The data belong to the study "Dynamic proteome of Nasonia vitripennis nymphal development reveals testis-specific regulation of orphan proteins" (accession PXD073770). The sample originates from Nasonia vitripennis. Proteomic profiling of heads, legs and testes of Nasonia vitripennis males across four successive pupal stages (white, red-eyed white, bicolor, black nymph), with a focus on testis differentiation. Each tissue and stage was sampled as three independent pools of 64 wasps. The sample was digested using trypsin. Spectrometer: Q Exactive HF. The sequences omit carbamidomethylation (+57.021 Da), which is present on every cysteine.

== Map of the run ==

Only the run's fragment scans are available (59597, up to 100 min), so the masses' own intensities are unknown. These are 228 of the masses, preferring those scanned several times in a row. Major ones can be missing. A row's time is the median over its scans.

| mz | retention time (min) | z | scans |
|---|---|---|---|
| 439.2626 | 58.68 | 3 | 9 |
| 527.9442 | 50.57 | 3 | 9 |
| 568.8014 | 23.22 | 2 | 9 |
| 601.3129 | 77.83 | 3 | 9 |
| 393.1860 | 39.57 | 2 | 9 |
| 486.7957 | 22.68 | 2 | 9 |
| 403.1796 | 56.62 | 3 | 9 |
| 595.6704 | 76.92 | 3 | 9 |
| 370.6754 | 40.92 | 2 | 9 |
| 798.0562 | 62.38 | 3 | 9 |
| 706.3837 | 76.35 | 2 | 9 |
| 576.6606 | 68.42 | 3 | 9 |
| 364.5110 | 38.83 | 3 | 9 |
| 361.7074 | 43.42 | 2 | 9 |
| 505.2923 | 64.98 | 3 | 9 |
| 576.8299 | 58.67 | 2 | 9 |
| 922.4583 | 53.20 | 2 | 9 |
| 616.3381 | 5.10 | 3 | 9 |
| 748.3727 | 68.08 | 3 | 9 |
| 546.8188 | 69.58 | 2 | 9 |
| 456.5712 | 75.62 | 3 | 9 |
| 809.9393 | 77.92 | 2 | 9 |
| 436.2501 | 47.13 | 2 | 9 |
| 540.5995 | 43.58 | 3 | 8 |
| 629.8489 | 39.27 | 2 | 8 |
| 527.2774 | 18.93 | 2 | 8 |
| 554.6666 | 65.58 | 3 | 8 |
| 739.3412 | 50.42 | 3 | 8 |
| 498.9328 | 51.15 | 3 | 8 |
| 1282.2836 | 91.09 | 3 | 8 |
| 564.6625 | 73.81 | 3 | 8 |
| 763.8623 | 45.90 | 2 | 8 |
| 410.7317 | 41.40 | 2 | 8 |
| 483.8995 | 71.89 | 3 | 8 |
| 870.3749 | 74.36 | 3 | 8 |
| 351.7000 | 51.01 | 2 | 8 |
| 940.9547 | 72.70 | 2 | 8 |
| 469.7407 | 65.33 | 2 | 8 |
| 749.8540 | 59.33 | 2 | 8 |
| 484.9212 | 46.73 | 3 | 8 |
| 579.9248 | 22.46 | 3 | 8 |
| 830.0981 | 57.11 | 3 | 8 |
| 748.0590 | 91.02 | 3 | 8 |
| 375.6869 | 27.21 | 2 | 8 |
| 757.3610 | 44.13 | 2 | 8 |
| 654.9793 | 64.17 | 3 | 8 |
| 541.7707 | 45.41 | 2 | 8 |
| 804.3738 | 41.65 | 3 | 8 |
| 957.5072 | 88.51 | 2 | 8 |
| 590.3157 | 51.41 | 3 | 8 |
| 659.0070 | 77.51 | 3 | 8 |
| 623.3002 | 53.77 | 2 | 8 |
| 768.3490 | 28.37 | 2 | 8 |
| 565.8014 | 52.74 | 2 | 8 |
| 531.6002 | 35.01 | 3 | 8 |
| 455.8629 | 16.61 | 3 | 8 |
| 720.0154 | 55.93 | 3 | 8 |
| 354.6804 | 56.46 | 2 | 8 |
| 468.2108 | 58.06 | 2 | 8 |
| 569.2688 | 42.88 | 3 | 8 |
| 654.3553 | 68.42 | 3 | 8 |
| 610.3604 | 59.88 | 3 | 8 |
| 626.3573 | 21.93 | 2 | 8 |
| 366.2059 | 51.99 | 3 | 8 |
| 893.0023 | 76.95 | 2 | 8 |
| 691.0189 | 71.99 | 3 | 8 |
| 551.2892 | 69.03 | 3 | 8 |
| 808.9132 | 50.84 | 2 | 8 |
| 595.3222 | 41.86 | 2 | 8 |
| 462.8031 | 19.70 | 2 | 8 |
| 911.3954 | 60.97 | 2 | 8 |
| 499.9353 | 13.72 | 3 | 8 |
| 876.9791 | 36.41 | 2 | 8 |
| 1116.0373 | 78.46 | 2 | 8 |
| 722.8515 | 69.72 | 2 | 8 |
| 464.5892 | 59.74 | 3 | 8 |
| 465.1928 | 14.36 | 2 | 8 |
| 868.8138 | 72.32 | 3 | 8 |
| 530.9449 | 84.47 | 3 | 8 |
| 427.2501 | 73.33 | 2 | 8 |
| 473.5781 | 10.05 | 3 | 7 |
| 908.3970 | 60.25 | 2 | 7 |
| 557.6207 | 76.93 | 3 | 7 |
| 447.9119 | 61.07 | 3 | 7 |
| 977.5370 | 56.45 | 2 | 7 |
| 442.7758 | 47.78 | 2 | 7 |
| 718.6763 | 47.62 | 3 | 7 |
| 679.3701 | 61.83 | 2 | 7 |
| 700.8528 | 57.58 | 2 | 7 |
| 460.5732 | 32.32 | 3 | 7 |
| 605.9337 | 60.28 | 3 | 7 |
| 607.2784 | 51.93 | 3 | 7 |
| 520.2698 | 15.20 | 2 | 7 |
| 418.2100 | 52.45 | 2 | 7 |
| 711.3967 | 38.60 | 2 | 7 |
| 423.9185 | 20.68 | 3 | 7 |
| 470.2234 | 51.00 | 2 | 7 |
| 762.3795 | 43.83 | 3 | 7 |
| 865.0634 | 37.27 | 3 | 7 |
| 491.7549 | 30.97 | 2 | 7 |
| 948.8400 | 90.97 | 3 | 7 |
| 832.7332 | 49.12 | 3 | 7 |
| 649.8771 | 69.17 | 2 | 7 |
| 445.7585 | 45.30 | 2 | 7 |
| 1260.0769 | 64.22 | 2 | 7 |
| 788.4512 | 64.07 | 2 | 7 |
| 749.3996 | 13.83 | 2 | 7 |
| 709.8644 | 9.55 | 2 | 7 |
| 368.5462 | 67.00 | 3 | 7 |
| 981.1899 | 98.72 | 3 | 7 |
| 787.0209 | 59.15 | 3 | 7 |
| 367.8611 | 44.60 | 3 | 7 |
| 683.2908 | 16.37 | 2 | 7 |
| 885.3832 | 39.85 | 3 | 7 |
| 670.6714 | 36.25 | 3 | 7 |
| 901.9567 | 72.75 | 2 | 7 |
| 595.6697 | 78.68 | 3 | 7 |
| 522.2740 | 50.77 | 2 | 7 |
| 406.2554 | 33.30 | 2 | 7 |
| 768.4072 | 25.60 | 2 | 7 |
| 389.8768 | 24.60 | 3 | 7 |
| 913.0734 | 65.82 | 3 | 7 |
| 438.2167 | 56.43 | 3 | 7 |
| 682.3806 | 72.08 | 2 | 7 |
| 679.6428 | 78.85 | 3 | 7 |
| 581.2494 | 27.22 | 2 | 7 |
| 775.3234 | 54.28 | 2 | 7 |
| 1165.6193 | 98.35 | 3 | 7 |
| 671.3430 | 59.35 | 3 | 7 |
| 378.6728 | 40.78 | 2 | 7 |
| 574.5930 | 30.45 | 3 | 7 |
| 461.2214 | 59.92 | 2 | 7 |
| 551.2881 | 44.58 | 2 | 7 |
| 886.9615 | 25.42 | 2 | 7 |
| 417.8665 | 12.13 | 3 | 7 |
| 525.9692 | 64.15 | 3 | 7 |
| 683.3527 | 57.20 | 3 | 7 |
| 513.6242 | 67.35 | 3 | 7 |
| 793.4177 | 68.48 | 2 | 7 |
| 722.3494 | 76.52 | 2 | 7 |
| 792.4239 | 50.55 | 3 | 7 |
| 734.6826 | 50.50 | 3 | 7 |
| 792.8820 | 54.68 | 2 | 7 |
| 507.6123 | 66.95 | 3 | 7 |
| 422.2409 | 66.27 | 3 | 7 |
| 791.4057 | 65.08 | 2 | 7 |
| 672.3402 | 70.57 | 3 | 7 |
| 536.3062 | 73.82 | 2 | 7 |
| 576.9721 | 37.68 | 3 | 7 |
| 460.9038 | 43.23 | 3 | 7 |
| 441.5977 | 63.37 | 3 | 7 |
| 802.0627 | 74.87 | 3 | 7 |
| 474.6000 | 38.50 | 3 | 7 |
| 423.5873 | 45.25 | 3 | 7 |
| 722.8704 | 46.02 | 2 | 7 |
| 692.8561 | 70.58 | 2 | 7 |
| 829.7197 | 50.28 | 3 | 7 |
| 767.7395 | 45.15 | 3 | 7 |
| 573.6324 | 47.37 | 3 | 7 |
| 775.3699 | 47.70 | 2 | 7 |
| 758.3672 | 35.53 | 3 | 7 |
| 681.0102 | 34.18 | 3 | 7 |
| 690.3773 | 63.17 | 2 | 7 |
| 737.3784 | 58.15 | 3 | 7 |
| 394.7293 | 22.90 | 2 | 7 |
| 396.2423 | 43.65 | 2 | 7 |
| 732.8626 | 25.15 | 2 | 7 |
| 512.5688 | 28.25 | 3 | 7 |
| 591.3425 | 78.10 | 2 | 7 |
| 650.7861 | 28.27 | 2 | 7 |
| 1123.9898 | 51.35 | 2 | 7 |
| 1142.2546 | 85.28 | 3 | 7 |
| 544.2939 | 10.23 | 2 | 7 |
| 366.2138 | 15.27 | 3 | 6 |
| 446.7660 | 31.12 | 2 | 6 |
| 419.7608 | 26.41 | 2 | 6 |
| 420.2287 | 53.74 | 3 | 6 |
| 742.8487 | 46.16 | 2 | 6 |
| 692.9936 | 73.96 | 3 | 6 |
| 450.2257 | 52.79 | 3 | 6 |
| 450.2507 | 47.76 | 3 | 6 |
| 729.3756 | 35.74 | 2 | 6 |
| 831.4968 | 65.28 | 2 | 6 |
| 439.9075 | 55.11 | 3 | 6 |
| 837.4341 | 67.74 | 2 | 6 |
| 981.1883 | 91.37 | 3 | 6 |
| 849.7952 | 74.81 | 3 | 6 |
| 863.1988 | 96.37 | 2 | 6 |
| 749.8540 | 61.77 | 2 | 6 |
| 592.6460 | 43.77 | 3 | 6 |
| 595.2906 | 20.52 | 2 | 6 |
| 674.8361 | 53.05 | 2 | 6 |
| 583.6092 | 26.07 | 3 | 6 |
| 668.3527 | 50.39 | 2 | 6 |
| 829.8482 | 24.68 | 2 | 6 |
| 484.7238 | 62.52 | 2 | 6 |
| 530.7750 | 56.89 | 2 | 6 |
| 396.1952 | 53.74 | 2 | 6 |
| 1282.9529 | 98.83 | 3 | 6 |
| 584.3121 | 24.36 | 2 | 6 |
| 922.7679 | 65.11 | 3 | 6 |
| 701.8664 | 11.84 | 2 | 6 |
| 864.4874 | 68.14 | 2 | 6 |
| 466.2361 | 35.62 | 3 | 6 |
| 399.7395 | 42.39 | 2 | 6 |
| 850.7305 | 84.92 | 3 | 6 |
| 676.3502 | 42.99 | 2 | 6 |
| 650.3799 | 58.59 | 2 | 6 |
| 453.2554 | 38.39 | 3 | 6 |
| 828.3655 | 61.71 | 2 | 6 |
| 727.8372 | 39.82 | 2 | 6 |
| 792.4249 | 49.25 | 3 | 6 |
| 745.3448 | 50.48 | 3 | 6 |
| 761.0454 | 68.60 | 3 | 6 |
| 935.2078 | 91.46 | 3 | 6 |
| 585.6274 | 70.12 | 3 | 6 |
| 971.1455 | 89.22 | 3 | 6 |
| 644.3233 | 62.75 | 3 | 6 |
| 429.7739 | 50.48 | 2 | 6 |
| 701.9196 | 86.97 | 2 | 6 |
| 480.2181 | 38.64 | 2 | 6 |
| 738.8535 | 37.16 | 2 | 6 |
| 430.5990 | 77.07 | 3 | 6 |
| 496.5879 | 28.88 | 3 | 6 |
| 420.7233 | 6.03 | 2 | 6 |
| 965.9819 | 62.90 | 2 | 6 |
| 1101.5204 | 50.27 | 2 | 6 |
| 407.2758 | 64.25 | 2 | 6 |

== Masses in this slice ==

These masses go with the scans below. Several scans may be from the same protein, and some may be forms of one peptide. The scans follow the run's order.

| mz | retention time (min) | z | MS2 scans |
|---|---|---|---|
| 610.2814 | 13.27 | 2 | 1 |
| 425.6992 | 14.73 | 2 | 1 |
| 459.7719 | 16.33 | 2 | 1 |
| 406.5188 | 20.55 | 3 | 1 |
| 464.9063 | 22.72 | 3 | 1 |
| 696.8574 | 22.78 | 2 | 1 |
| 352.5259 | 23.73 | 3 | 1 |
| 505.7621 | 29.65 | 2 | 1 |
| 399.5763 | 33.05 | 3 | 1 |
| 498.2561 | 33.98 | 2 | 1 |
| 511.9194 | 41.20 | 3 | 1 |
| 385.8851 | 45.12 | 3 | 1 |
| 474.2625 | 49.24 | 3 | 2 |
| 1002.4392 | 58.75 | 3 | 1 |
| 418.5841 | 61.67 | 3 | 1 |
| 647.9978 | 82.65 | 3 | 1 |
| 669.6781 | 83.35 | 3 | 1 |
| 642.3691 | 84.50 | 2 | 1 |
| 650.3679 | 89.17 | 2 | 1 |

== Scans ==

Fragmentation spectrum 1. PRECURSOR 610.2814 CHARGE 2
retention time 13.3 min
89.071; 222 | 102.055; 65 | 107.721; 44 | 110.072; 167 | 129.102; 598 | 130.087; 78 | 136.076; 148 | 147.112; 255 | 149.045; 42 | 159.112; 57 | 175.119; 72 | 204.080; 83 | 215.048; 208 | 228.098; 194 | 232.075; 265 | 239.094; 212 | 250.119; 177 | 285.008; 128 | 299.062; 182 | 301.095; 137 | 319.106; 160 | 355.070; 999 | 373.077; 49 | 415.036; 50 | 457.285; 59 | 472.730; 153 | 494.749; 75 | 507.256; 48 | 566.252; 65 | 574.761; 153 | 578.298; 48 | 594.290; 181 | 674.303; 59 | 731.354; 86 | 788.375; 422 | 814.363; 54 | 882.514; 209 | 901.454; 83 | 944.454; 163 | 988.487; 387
Annotation:
y1	147.112
y4	507.256
y5	594.290
y6	731.354
y7	788.375
y8	901.454
y9	988.487
y9^2	494.749
y10^2	574.761
b2	232.075
b3	319.106
y1-H2O	129.102
y1-NH3	130.087
y10-NH3^2	566.252
b3-H2O	301.095
a2	204.080
Imm-H	110.072
Top hit: ACSLGHSTCVK (prob. 0.99)

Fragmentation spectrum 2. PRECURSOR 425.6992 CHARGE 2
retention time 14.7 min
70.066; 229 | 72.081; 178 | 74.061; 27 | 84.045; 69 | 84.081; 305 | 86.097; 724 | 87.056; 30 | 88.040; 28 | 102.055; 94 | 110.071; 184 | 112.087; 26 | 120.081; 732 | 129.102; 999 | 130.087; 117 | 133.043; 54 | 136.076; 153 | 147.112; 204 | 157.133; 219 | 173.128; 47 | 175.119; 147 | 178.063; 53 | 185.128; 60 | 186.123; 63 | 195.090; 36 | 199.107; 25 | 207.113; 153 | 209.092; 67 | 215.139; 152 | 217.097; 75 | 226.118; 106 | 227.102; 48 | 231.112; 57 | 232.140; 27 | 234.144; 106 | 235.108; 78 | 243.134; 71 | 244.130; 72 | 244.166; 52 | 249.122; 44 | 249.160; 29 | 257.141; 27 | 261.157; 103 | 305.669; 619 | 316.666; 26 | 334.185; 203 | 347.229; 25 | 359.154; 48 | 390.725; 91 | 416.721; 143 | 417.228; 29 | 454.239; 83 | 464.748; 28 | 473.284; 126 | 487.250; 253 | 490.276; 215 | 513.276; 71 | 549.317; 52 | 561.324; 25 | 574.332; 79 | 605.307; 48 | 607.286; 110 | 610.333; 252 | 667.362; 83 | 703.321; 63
Annotation:
y1	147.112
y2	261.157
y4	487.250
y4^2	244.130
y6	703.321
b2	235.108
y1-H2O	129.102
y1-NH3	130.087
b2-H2O	217.097
a2	207.113
Imm-P	70.066
Imm-E-H2O	84.045
Imm-K-NH3	84.081
Imm-N	87.056
Imm-E	102.055
Imm-F	120.081
Top hit: FSEPENK (prob. 0.98)

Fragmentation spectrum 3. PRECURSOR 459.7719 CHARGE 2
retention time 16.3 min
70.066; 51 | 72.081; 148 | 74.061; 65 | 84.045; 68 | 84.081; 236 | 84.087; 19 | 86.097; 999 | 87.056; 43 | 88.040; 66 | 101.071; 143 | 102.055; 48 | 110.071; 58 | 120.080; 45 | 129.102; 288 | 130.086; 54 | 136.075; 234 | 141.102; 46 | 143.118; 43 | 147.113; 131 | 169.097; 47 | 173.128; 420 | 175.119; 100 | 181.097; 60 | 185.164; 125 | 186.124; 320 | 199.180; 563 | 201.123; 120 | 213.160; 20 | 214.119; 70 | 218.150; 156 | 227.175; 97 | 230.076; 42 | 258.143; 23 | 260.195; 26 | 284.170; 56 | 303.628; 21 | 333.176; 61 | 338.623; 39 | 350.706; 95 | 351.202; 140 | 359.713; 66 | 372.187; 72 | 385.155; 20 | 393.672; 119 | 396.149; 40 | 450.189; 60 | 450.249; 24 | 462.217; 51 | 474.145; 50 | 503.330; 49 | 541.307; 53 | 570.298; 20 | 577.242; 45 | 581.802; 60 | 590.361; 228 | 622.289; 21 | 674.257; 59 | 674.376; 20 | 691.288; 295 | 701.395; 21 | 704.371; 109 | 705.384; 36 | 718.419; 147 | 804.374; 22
Annotation:
y1	175.119
y4	503.330
y5	590.361
y6	718.419
y6^2	359.713
b2	201.123
y6-NH3	701.395
y6-H2O^2	350.706
y6-NH3^2	351.202
a2	173.128
Imm-Q-NH3	84.045
Imm-K-NH3	84.081
Imm-L/I	86.097
Imm-Q	101.071
Top hit: SLQSSLKR (prob. 0.95)

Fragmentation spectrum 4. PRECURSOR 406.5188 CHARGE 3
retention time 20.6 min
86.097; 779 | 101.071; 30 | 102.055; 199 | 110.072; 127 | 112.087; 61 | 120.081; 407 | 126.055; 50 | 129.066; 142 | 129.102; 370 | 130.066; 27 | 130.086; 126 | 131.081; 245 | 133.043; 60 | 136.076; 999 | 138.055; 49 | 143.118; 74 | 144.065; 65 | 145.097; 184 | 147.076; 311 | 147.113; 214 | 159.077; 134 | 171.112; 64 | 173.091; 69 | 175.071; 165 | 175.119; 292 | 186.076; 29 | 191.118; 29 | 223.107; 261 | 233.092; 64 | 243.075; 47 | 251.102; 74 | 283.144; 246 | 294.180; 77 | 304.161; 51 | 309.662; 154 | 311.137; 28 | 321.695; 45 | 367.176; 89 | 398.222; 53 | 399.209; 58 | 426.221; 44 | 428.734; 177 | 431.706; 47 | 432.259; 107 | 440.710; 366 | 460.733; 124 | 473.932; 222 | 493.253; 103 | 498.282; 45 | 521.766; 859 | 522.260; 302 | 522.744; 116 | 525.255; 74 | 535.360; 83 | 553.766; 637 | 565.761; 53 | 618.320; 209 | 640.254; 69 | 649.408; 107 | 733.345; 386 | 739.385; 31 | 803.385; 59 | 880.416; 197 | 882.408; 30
Annotation:
y1	175.119
y2	304.161
y3	432.259
y5	618.320
y5^2	309.662
y6	733.345
y6^2	367.176
y7	880.416
y7^2	440.710
y9^2	565.761
b2	175.071
y7-H2O^2	431.706
a2	147.076
Imm-E	102.055
Imm-R-NH3	112.087
Imm-F	120.081
Imm-Y	136.076
Top hit: SSYFDGEKER (prob. 0.99)

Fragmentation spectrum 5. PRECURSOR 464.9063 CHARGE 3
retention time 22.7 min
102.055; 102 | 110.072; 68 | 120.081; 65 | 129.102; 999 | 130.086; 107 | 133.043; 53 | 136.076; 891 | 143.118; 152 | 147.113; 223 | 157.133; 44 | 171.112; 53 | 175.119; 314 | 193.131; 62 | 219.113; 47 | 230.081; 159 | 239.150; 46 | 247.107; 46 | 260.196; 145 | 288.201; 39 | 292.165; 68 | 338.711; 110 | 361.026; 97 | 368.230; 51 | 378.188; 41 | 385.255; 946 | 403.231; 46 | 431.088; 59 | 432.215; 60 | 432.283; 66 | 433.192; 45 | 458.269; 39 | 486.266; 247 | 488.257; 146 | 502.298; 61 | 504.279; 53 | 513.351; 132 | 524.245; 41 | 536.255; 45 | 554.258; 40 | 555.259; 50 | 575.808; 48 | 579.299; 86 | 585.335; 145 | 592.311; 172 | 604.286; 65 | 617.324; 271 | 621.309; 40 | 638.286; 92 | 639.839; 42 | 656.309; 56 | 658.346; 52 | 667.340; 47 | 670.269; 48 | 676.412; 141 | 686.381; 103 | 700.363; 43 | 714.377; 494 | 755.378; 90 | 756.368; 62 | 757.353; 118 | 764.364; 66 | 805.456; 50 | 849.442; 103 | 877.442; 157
Annotation:
y1	147.113
y2	260.196
y4	432.283
y5	592.311
y6	755.378
y6^2	378.188
y10^2	575.808
y11^2	639.839
y1-H2O	129.102
y1-NH3	130.086
b6-NH3	621.309
Imm-C(cam)	133.043
Imm-Y	136.076
Top hit: NQRPAAYCTALK (prob. 0.99)
Looks chimeric with: YM(ox)DVVER (2+), giving y1 175.119, y3 403.231, y4 502.298, y5 617.324, y6 764.364

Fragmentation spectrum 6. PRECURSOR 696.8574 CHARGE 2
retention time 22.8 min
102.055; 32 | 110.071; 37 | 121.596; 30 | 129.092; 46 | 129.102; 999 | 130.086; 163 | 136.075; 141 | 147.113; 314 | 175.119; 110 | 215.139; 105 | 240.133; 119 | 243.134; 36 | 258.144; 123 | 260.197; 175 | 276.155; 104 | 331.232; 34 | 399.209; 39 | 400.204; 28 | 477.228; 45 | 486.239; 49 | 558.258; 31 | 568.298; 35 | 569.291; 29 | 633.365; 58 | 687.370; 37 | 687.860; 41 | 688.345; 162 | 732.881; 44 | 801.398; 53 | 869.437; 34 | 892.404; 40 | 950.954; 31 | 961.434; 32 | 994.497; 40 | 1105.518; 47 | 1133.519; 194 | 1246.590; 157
Annotation:
y1	147.113
y2	260.197
y3	331.232
y9	994.497
b3	399.209
b7	801.398
b8	961.434
b10	1133.519
b11	1246.590
y1-H2O	129.102
y1-NH3	130.086
b10-H2O^2	558.258
a10	1105.518
parent-H2O^2	687.860
parent-NH3^2	688.345
PAA internal	240.133
Imm-Y	136.075
Top hit: NQRPAAYCTALK (prob. 0.99)

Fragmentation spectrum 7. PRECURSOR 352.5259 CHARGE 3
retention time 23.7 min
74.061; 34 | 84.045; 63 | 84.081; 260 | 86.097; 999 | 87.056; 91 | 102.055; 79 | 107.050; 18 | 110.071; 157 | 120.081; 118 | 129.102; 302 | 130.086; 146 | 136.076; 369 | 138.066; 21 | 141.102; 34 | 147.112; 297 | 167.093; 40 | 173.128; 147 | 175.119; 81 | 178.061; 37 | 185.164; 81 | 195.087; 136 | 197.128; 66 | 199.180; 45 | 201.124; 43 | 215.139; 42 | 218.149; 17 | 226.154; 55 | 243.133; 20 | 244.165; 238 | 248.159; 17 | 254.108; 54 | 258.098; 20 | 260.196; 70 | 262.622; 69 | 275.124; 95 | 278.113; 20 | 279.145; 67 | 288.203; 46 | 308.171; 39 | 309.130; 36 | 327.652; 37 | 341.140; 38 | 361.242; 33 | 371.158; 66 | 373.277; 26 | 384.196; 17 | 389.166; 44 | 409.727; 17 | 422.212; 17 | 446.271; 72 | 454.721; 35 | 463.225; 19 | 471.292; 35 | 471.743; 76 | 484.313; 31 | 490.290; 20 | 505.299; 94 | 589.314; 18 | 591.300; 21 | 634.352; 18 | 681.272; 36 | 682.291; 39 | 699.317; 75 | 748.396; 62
Annotation:
y1	147.112
y1^2	74.061
y2	244.165
y4	471.292
y5	634.352
y6	748.396
y8^2	471.743
b3	308.171
b4	422.212
b6	699.317
y1-H2O	129.102
y1-NH3	130.086
y2-H2O	226.154
y8-NH3^2	463.225
b6-NH3	682.291
GH-CO internal	167.093
GH internal	195.087
NY internal	278.113
GHN internal	309.130
Imm-K-NH3	84.081
Imm-L/I	86.097
Imm-N	87.056
Imm-H	110.071
Imm-Y	136.076
Top hit: LGHNYNLPK (prob. 0.99)

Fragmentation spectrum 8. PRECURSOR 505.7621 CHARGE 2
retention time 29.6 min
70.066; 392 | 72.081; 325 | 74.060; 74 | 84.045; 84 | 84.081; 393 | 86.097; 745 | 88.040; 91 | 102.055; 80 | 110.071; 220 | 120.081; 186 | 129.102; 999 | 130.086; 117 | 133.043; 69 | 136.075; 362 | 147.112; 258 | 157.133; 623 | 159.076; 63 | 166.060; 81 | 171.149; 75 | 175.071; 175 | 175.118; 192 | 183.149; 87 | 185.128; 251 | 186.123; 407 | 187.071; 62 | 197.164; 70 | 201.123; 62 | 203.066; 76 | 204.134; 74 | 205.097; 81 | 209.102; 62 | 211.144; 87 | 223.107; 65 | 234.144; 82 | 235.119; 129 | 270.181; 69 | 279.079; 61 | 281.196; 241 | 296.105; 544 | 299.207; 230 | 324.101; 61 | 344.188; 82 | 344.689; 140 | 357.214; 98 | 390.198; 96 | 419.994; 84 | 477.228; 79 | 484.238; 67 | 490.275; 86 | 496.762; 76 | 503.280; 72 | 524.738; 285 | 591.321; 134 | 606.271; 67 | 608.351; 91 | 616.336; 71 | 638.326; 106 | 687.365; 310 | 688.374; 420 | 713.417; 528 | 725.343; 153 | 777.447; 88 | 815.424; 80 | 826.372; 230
Annotation:
y1	147.112
y2	234.144
y6	725.343
b2	185.128
y1-H2O	129.102
y1-NH3	130.086
a2	157.133
Imm-T	74.060
Imm-E-H2O	84.045
Imm-K-NH3	84.081
Imm-L/I	86.097
Imm-E	102.055
Imm-F	120.081
Top hit: ALTSFQESK (prob. 0.99)
Looks chimeric with: GKLPIINEK (2+), giving b2 186.123, b3 299.207, y3 390.198, y4 503.280, y6 713.417

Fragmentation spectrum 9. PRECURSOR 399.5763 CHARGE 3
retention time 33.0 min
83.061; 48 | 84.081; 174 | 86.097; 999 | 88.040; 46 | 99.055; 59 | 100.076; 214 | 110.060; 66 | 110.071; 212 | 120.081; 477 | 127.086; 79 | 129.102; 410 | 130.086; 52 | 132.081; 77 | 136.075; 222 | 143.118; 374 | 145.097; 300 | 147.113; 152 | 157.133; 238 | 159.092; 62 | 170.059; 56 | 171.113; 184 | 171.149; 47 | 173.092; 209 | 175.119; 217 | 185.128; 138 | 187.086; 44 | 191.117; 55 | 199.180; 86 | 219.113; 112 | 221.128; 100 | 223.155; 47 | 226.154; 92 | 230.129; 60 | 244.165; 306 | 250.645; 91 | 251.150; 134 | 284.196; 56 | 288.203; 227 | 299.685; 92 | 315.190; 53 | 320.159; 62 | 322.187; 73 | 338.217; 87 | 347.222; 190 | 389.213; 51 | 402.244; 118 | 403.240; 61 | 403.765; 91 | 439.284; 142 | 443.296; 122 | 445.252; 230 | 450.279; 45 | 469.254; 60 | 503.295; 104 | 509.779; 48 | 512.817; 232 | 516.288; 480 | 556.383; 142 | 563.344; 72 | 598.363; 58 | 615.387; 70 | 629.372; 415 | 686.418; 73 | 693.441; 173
Annotation:
y1	147.113
y2	244.165
y4	443.296
y5	556.383
y6	693.441
y6^2	347.222
y7^2	403.765
y8^2	439.284
y9^2	512.817
y10^2	563.344
b2	173.092
b3	320.159
y1-H2O	129.102
y1-NH3	130.086
y2-H2O	226.154
a2	145.097
AIH internal	322.187
HIAK internal	450.279
FAIH internal	469.254
Imm-K-NH3	84.081
Imm-L/I	86.097
Imm-H	110.071
Imm-F	120.081
Top hit: ATFAIHIAKPK (prob. 0.99)

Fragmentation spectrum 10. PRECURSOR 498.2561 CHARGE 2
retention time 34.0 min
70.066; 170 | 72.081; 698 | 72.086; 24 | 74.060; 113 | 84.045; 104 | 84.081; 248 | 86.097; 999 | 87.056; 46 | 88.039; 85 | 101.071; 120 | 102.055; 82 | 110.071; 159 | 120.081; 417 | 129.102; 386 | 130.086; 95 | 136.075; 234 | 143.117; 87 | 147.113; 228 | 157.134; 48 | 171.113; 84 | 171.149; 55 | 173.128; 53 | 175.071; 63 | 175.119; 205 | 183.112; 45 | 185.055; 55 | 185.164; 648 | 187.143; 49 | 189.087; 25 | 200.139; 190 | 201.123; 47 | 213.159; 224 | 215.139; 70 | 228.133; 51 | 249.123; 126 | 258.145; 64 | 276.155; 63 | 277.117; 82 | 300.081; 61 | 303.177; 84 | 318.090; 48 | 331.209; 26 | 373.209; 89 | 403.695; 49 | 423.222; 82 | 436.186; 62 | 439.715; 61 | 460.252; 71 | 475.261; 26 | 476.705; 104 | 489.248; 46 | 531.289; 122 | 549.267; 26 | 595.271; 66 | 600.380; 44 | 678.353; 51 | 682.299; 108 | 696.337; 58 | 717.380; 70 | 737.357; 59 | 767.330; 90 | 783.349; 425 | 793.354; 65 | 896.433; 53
Annotation:
y1	147.113
y2	276.155
y3	423.222
y5	595.271
y6	682.299
y7	783.349
y8	896.433
b2	213.159
y1-H2O	129.102
y1-NH3	130.086
y2-H2O	258.145
y8-H2O^2	439.715
a2	185.164
parent-H2O^2	489.248
LT-CO internal	187.143
TS internal	189.087
LT internal	215.139
FE-CO internal	249.123
FE internal	277.117
Imm-V	72.081
Imm-T	74.060
Imm-E-H2O	84.045
Imm-K-NH3	84.081
Imm-L/I	86.097
Imm-D	88.039
Imm-E	102.055
Imm-F	120.081
Top hit: VLTSGDFEK (prob. 0.99)

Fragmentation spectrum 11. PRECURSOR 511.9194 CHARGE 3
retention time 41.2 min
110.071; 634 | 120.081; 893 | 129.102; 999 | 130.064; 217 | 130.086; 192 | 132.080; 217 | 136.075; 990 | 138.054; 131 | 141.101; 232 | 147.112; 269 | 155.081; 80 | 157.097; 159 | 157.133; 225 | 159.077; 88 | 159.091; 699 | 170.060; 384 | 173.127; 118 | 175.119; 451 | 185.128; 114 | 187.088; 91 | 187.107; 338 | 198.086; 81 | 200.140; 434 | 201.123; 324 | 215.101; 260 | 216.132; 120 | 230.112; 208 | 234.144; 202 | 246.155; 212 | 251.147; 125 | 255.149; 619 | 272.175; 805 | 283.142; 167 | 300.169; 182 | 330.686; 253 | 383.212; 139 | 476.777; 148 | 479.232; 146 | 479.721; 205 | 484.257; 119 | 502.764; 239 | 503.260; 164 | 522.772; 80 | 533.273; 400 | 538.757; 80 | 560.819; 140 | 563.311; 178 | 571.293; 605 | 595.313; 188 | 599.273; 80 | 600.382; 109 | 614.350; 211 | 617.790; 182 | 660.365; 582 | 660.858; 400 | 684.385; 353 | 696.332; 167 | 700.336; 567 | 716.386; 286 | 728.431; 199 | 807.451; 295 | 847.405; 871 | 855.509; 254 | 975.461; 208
Annotation:
y1	175.119
y2	246.155
y3	383.212
y4	484.257
y5	571.293
y6	700.336
y7	847.405
y8	975.461
y9^2	538.757
y11^2	617.790
b2	300.169
y8-H2O^2	479.232
y8-NH3^2	479.721
a2	272.175
Imm-H	110.071
Imm-F	120.081
Imm-W	159.091
Top hit: WLASTQFESTHAR (prob. 0.99)

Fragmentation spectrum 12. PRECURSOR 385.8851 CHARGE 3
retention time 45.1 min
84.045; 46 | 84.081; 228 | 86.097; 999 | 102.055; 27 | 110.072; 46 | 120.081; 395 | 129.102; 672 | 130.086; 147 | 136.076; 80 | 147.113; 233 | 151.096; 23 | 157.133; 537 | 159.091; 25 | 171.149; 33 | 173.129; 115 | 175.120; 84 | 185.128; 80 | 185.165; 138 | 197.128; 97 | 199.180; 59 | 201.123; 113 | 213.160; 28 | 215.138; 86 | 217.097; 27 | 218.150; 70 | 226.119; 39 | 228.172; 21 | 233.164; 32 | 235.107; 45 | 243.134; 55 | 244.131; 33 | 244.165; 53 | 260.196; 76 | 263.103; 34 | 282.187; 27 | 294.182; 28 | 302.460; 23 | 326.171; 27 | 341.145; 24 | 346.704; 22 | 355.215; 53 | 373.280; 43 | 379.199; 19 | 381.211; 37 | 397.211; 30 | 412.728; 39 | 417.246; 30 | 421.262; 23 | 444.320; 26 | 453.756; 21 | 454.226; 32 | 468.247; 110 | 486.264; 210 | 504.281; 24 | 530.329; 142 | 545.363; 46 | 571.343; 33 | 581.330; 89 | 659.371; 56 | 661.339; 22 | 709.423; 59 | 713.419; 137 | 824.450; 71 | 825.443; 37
Annotation:
y1	147.113
y2	218.150
y3	381.211
y4	468.247
y5	581.330
y6	709.423
y6^2	355.215
y7	824.450
y7^2	412.728
y8^2	486.264
b2	185.128
y1-H2O	129.102
y1-NH3	130.086
y2-NH3	201.123
y6-NH3^2	346.704
a2	157.133
YA internal	235.107
DK internal	244.131
FD internal	263.103
IFDK internal	504.281
Imm-K-NH3	84.081
Imm-L/I	86.097
Imm-F	120.081
Imm-Y	136.076
Top hit: AIFDKISYAK (prob. 0.99)

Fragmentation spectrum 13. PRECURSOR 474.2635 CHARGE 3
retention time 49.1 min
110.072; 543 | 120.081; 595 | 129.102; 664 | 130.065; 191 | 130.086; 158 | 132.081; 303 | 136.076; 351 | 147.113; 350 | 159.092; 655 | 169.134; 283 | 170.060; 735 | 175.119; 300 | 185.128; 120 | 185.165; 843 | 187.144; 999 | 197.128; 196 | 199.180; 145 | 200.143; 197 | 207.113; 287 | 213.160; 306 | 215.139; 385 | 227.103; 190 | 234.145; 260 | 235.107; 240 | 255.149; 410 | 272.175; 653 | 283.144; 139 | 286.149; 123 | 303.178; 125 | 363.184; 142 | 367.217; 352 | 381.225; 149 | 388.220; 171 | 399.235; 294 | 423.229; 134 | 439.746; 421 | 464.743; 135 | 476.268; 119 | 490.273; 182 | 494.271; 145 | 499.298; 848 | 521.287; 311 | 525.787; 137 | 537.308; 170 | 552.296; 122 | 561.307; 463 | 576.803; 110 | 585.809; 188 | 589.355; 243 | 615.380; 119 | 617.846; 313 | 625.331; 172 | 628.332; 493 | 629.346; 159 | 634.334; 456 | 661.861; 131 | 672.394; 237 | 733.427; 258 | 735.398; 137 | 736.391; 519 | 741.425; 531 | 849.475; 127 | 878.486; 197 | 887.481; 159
Annotation:
y1	175.119
y3	303.178
y5	499.298
y7	741.425
y8	878.486
y8^2	439.746
y9^2	490.273
y10^2	525.787
y11^2	561.307
y12^2	617.846
y3-NH3	286.149
y11-H2O^2	552.296
b7-H2O^2	388.220
a2	272.175
Imm-H	110.072
Imm-W	159.092
Top hit: WLAATHLEPVGAR (prob. 0.99)
Looks chimeric with: VLM(ox)ILESK (2+), giving y1 147.113, b2 213.160, y2 234.145, y4 476.268, y5 589.355, y6 736.391, y7 849.475

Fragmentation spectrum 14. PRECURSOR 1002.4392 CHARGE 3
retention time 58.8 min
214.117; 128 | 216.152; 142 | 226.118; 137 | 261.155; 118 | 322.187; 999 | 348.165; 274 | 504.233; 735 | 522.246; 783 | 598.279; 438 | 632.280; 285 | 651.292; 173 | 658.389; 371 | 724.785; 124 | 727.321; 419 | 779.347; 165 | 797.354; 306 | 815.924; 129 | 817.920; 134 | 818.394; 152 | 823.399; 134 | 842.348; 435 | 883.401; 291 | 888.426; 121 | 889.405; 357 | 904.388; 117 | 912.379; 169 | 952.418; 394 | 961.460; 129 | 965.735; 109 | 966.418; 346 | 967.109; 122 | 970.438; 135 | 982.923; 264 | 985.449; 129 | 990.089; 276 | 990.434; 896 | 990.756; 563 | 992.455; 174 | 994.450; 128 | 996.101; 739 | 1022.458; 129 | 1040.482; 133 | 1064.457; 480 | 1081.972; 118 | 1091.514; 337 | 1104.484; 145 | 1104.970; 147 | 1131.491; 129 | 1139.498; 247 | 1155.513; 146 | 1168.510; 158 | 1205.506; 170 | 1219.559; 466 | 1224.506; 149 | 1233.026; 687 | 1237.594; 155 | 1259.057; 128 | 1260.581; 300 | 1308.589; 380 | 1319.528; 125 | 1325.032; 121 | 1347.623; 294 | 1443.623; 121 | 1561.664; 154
Annotation: nothing assigned
Top hit: unknown

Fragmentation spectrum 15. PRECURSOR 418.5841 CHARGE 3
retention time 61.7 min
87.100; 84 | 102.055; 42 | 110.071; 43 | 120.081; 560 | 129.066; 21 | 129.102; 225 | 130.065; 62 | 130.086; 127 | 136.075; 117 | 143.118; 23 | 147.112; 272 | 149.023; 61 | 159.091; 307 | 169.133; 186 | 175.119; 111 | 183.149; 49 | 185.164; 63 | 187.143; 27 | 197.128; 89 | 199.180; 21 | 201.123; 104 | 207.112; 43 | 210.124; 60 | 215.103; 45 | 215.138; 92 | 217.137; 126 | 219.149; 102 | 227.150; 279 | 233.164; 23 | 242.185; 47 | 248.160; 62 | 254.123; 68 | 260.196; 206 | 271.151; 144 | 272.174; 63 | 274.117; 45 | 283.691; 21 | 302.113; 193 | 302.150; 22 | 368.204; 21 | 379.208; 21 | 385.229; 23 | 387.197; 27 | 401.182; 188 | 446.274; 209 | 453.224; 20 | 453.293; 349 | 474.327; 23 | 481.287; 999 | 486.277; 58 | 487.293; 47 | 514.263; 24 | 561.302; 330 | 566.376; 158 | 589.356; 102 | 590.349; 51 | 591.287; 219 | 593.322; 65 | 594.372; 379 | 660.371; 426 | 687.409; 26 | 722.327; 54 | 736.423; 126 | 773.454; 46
Annotation:
y1	147.112
y2	260.196
y3	446.274
y4	561.302
y5	660.371
y6	773.454
b2	271.151
b3	368.204
b4	481.287
b5	594.372
y1-H2O	129.102
y1-NH3	130.086
y2-H2O	242.185
b2-NH3	254.123
a4	453.293
a5	566.376
VD internal	215.103
DW-CO internal	274.117
DW internal	302.113
VDW internal	401.182
IVDW internal	514.263
Imm-W	159.091
Top hit: NRPIIVDWIK (prob. 0.99)

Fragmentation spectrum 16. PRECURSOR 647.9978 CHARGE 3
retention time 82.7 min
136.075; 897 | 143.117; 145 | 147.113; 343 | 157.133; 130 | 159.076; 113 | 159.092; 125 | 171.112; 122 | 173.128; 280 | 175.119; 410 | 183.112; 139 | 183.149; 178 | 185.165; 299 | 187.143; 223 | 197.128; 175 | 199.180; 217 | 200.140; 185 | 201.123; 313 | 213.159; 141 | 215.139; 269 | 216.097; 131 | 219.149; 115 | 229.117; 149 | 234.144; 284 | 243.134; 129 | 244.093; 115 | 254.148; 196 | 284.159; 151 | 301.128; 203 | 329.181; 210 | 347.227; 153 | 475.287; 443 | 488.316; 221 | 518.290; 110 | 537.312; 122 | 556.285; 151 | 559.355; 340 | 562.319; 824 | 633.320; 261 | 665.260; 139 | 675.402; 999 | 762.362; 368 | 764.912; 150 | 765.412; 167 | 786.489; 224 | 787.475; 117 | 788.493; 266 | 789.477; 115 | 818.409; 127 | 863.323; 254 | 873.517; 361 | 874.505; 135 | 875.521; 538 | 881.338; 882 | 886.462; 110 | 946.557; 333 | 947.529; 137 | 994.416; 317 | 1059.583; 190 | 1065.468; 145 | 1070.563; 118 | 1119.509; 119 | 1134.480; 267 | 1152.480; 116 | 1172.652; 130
Annotation:
y1	147.113
y2	234.144
y3	347.227
y5	475.287
y6	562.319
y7	675.402
y8	788.493
y9	875.521
y10	946.557
b2	301.128
b5	665.260
b7	881.338
b8	994.416
b9	1065.468
b10	1152.480
y4-NH3^2	201.123
b7-H2O	863.323
b10-H2O	1134.480
AS internal	159.076
EI-CO internal	215.139
SGA internal	216.097
EI internal	243.134
ISGA internal	329.181
Imm-Y	136.075
Top hit: YHNSYSEIASLISGALSK selected as M+2 (prob. 0.99)

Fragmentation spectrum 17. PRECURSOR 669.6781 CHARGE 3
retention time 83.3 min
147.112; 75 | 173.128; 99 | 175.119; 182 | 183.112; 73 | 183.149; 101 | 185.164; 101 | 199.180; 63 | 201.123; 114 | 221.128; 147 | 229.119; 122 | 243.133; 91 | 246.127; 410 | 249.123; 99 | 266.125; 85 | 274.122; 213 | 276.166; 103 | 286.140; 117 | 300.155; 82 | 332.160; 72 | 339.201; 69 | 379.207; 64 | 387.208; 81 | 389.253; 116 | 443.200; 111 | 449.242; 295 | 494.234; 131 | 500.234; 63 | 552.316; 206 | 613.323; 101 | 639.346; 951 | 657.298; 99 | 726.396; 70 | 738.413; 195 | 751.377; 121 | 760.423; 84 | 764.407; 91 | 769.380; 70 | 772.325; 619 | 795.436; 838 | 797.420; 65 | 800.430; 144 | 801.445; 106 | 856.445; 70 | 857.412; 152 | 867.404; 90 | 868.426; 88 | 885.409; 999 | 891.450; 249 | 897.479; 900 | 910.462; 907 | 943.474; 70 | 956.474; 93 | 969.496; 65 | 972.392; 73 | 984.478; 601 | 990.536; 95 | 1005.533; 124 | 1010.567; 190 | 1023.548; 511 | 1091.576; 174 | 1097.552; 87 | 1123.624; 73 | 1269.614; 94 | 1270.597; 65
Annotation:
y1	175.119
y2	276.166
y3	389.253
y4	552.316
y5	639.346
y6	738.413
y7	795.436
y8	910.462
y9	1023.548
b3	266.125
b4	379.207
b5	494.234
b6	657.298
b7	772.325
b8	885.409
b9	984.478
b10	1097.552
b12	1269.614
y9-H2O	1005.533
b8-H2O	867.404
a8	857.412
LD-CO internal	201.123
LD internal	229.119
LDG internal	286.140
Top hit: AGHLDYDLVLDGVSYLTR (prob. 0.99)
Looks chimeric with: CLIEALDAILPPSRPTDK (3+), giving y1 147.112, b2 274.122, b3 387.208, y7 800.430, y8 897.479, y9 1010.567

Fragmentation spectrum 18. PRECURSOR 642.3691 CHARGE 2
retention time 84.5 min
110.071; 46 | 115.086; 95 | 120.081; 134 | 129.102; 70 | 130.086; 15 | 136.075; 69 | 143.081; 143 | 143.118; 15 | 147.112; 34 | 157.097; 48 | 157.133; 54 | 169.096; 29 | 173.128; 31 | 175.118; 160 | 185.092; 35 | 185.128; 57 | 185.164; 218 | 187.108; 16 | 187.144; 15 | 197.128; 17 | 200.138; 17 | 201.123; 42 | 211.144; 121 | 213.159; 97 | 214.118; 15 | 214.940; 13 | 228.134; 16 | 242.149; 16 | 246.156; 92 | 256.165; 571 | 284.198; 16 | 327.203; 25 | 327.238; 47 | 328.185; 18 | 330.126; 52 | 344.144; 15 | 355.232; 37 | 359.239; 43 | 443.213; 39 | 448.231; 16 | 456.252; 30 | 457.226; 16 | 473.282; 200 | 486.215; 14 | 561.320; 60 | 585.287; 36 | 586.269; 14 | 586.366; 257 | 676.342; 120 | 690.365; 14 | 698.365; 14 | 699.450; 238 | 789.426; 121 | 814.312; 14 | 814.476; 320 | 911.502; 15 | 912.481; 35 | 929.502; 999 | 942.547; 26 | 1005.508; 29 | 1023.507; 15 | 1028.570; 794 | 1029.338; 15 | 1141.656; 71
Annotation:
y1	175.118
y2	246.156
y3	359.239
y4	473.282
y5	586.366
y6	699.450
y7	814.476
y8	929.502
y9	1028.570
y10	1141.656
b2	143.081
b3	256.165
b4	355.232
b6	585.287
b7	698.365
y4-NH3	456.252
y8-NH3	912.481
a2	115.086
a4	327.238
AI-CO internal	157.133
AI internal	185.128
IV-CO internal	185.164
LN-CO internal	200.138
IV internal	213.159
LN internal	228.134
AIV internal	284.198
IVD internal	328.185
VDD internal	330.126
DDL internal	344.144
IVDD internal	443.213
DDLL internal	457.226
Top hit: AAIVDDLLNLAR (prob. 0.99)

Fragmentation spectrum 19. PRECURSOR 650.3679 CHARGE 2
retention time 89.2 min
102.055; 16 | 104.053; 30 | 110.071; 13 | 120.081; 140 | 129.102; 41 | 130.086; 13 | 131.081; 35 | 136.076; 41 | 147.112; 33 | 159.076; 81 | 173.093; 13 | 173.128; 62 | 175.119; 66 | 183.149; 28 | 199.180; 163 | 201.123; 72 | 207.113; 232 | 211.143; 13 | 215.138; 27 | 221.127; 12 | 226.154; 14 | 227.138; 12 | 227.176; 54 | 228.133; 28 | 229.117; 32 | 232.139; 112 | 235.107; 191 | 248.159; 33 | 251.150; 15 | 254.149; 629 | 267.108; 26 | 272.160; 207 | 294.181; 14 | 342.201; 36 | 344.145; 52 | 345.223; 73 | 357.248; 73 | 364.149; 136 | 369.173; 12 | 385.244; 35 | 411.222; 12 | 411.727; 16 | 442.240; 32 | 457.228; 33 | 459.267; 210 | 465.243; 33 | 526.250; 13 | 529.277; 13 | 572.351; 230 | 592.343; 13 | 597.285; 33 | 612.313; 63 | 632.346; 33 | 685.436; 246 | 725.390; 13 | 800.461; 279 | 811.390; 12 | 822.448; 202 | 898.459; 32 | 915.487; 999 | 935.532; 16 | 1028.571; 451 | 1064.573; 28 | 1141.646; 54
Annotation:
y1	175.119
y2	232.139
y3	345.223
y4	459.267
y5	572.351
y6	685.436
y7	800.461
y8	915.487
y9	1028.571
y10	1141.646
b2	159.076
b3	272.160
b4	385.244
y4-NH3	442.240
y8-NH3	898.459
b3-H2O	254.149
b6-H2O	597.285
a2	131.081
a4	357.248
SL-CO internal	173.128
LI-CO internal	199.180
SL internal	201.123
LI internal	227.176
LN internal	228.133
ID internal	229.117
LID internal	342.201
IDD internal	344.145
LIDD internal	457.228
Top hit: ASLIDDLLNLGR (prob. 0.99)
Looks chimeric with: SFELPIFGNFK (2+), giving y1 147.112, b2 235.107, y2 294.181, b3 364.149, y4 465.243, y5 612.313, y7 822.448, y8 935.532, y9 1064.573

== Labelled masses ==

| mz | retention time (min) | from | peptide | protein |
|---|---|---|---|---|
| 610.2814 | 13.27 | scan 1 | ACSLGHSTCVK | Aminopeptidase N (A0A7M7QIJ2) |
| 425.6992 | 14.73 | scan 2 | FSEPENK | Aminopeptidase N (A0A7M7QIJ2) |
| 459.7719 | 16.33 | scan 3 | SLQSSLKR | Aminopeptidase N (A0A7M7QIJ2) |
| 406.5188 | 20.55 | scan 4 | SSYFDGEKER | Aminopeptidase N (A0A7M7QIJ2) |
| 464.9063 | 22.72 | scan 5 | NQRPAAYCTALK | Aminopeptidase N (A0A7M7QIJ2) |
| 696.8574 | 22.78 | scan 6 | NQRPAAYCTALK | Aminopeptidase N (A0A7M7QIJ2) |
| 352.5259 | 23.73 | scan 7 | LGHNYNLPK | Aminopeptidase N (A0A7M7QIJ2) |
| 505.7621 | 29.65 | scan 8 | ALTSFQESK | Aminopeptidase N (A0A7M7QIJ2) |
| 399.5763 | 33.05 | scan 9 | ATFAIHIAKPK | Aminopeptidase N (A0A7M7QIJ2) |
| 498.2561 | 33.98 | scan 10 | VLTSGDFEK | Aminopeptidase N (A0A7M7QIJ2) |
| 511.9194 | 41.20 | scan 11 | WLASTQFESTHAR | Aminopeptidase N (A0A7M7QIJ2) |
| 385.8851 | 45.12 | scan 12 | AIFDKISYAK | Aminopeptidase N (A0A7M7QIJ2) |
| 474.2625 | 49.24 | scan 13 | WLAATHLEPVGAR | Aminopeptidase N (A0A7M7QIJ2) |
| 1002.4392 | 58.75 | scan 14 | unknown | - |
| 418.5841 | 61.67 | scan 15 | NRPIIVDWIK | Aminopeptidase N (A0A7M7QIJ2) |
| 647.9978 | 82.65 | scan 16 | YHNSYSEIASLISGALSK selected as M+2 | Aminopeptidase N (A0A7M7QIJ2) |
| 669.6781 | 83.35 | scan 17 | AGHLDYDLVLDGVSYLTR | Aminopeptidase N (A0A7M7QIJ2) |
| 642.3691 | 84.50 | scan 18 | AAIVDDLLNLAR | Aminopeptidase N (A0A7M7QIJ2) |
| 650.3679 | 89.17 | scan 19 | ASLIDDLLNLGR | Aminopeptidase N (A0A7M7QIJ2) |

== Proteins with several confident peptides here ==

- Scans 1, 2, 3, 4, 5, 6, 7, 8, 9, 10, 11, 12, 13, 15, 16, 17, 18 and 19: 17 peptides of Aminopeptidase N (A0A7M7QIJ2). These scans cover residues 150-172, 584-592, 599-610, 696-706, 725-736, 782-790, 828-845, 890-899, 1039-1051, 1156-1164, 1292-1301, 1485-1514, 1758-1765, 1936-1946 and 1993-1999 of its 2692 residues.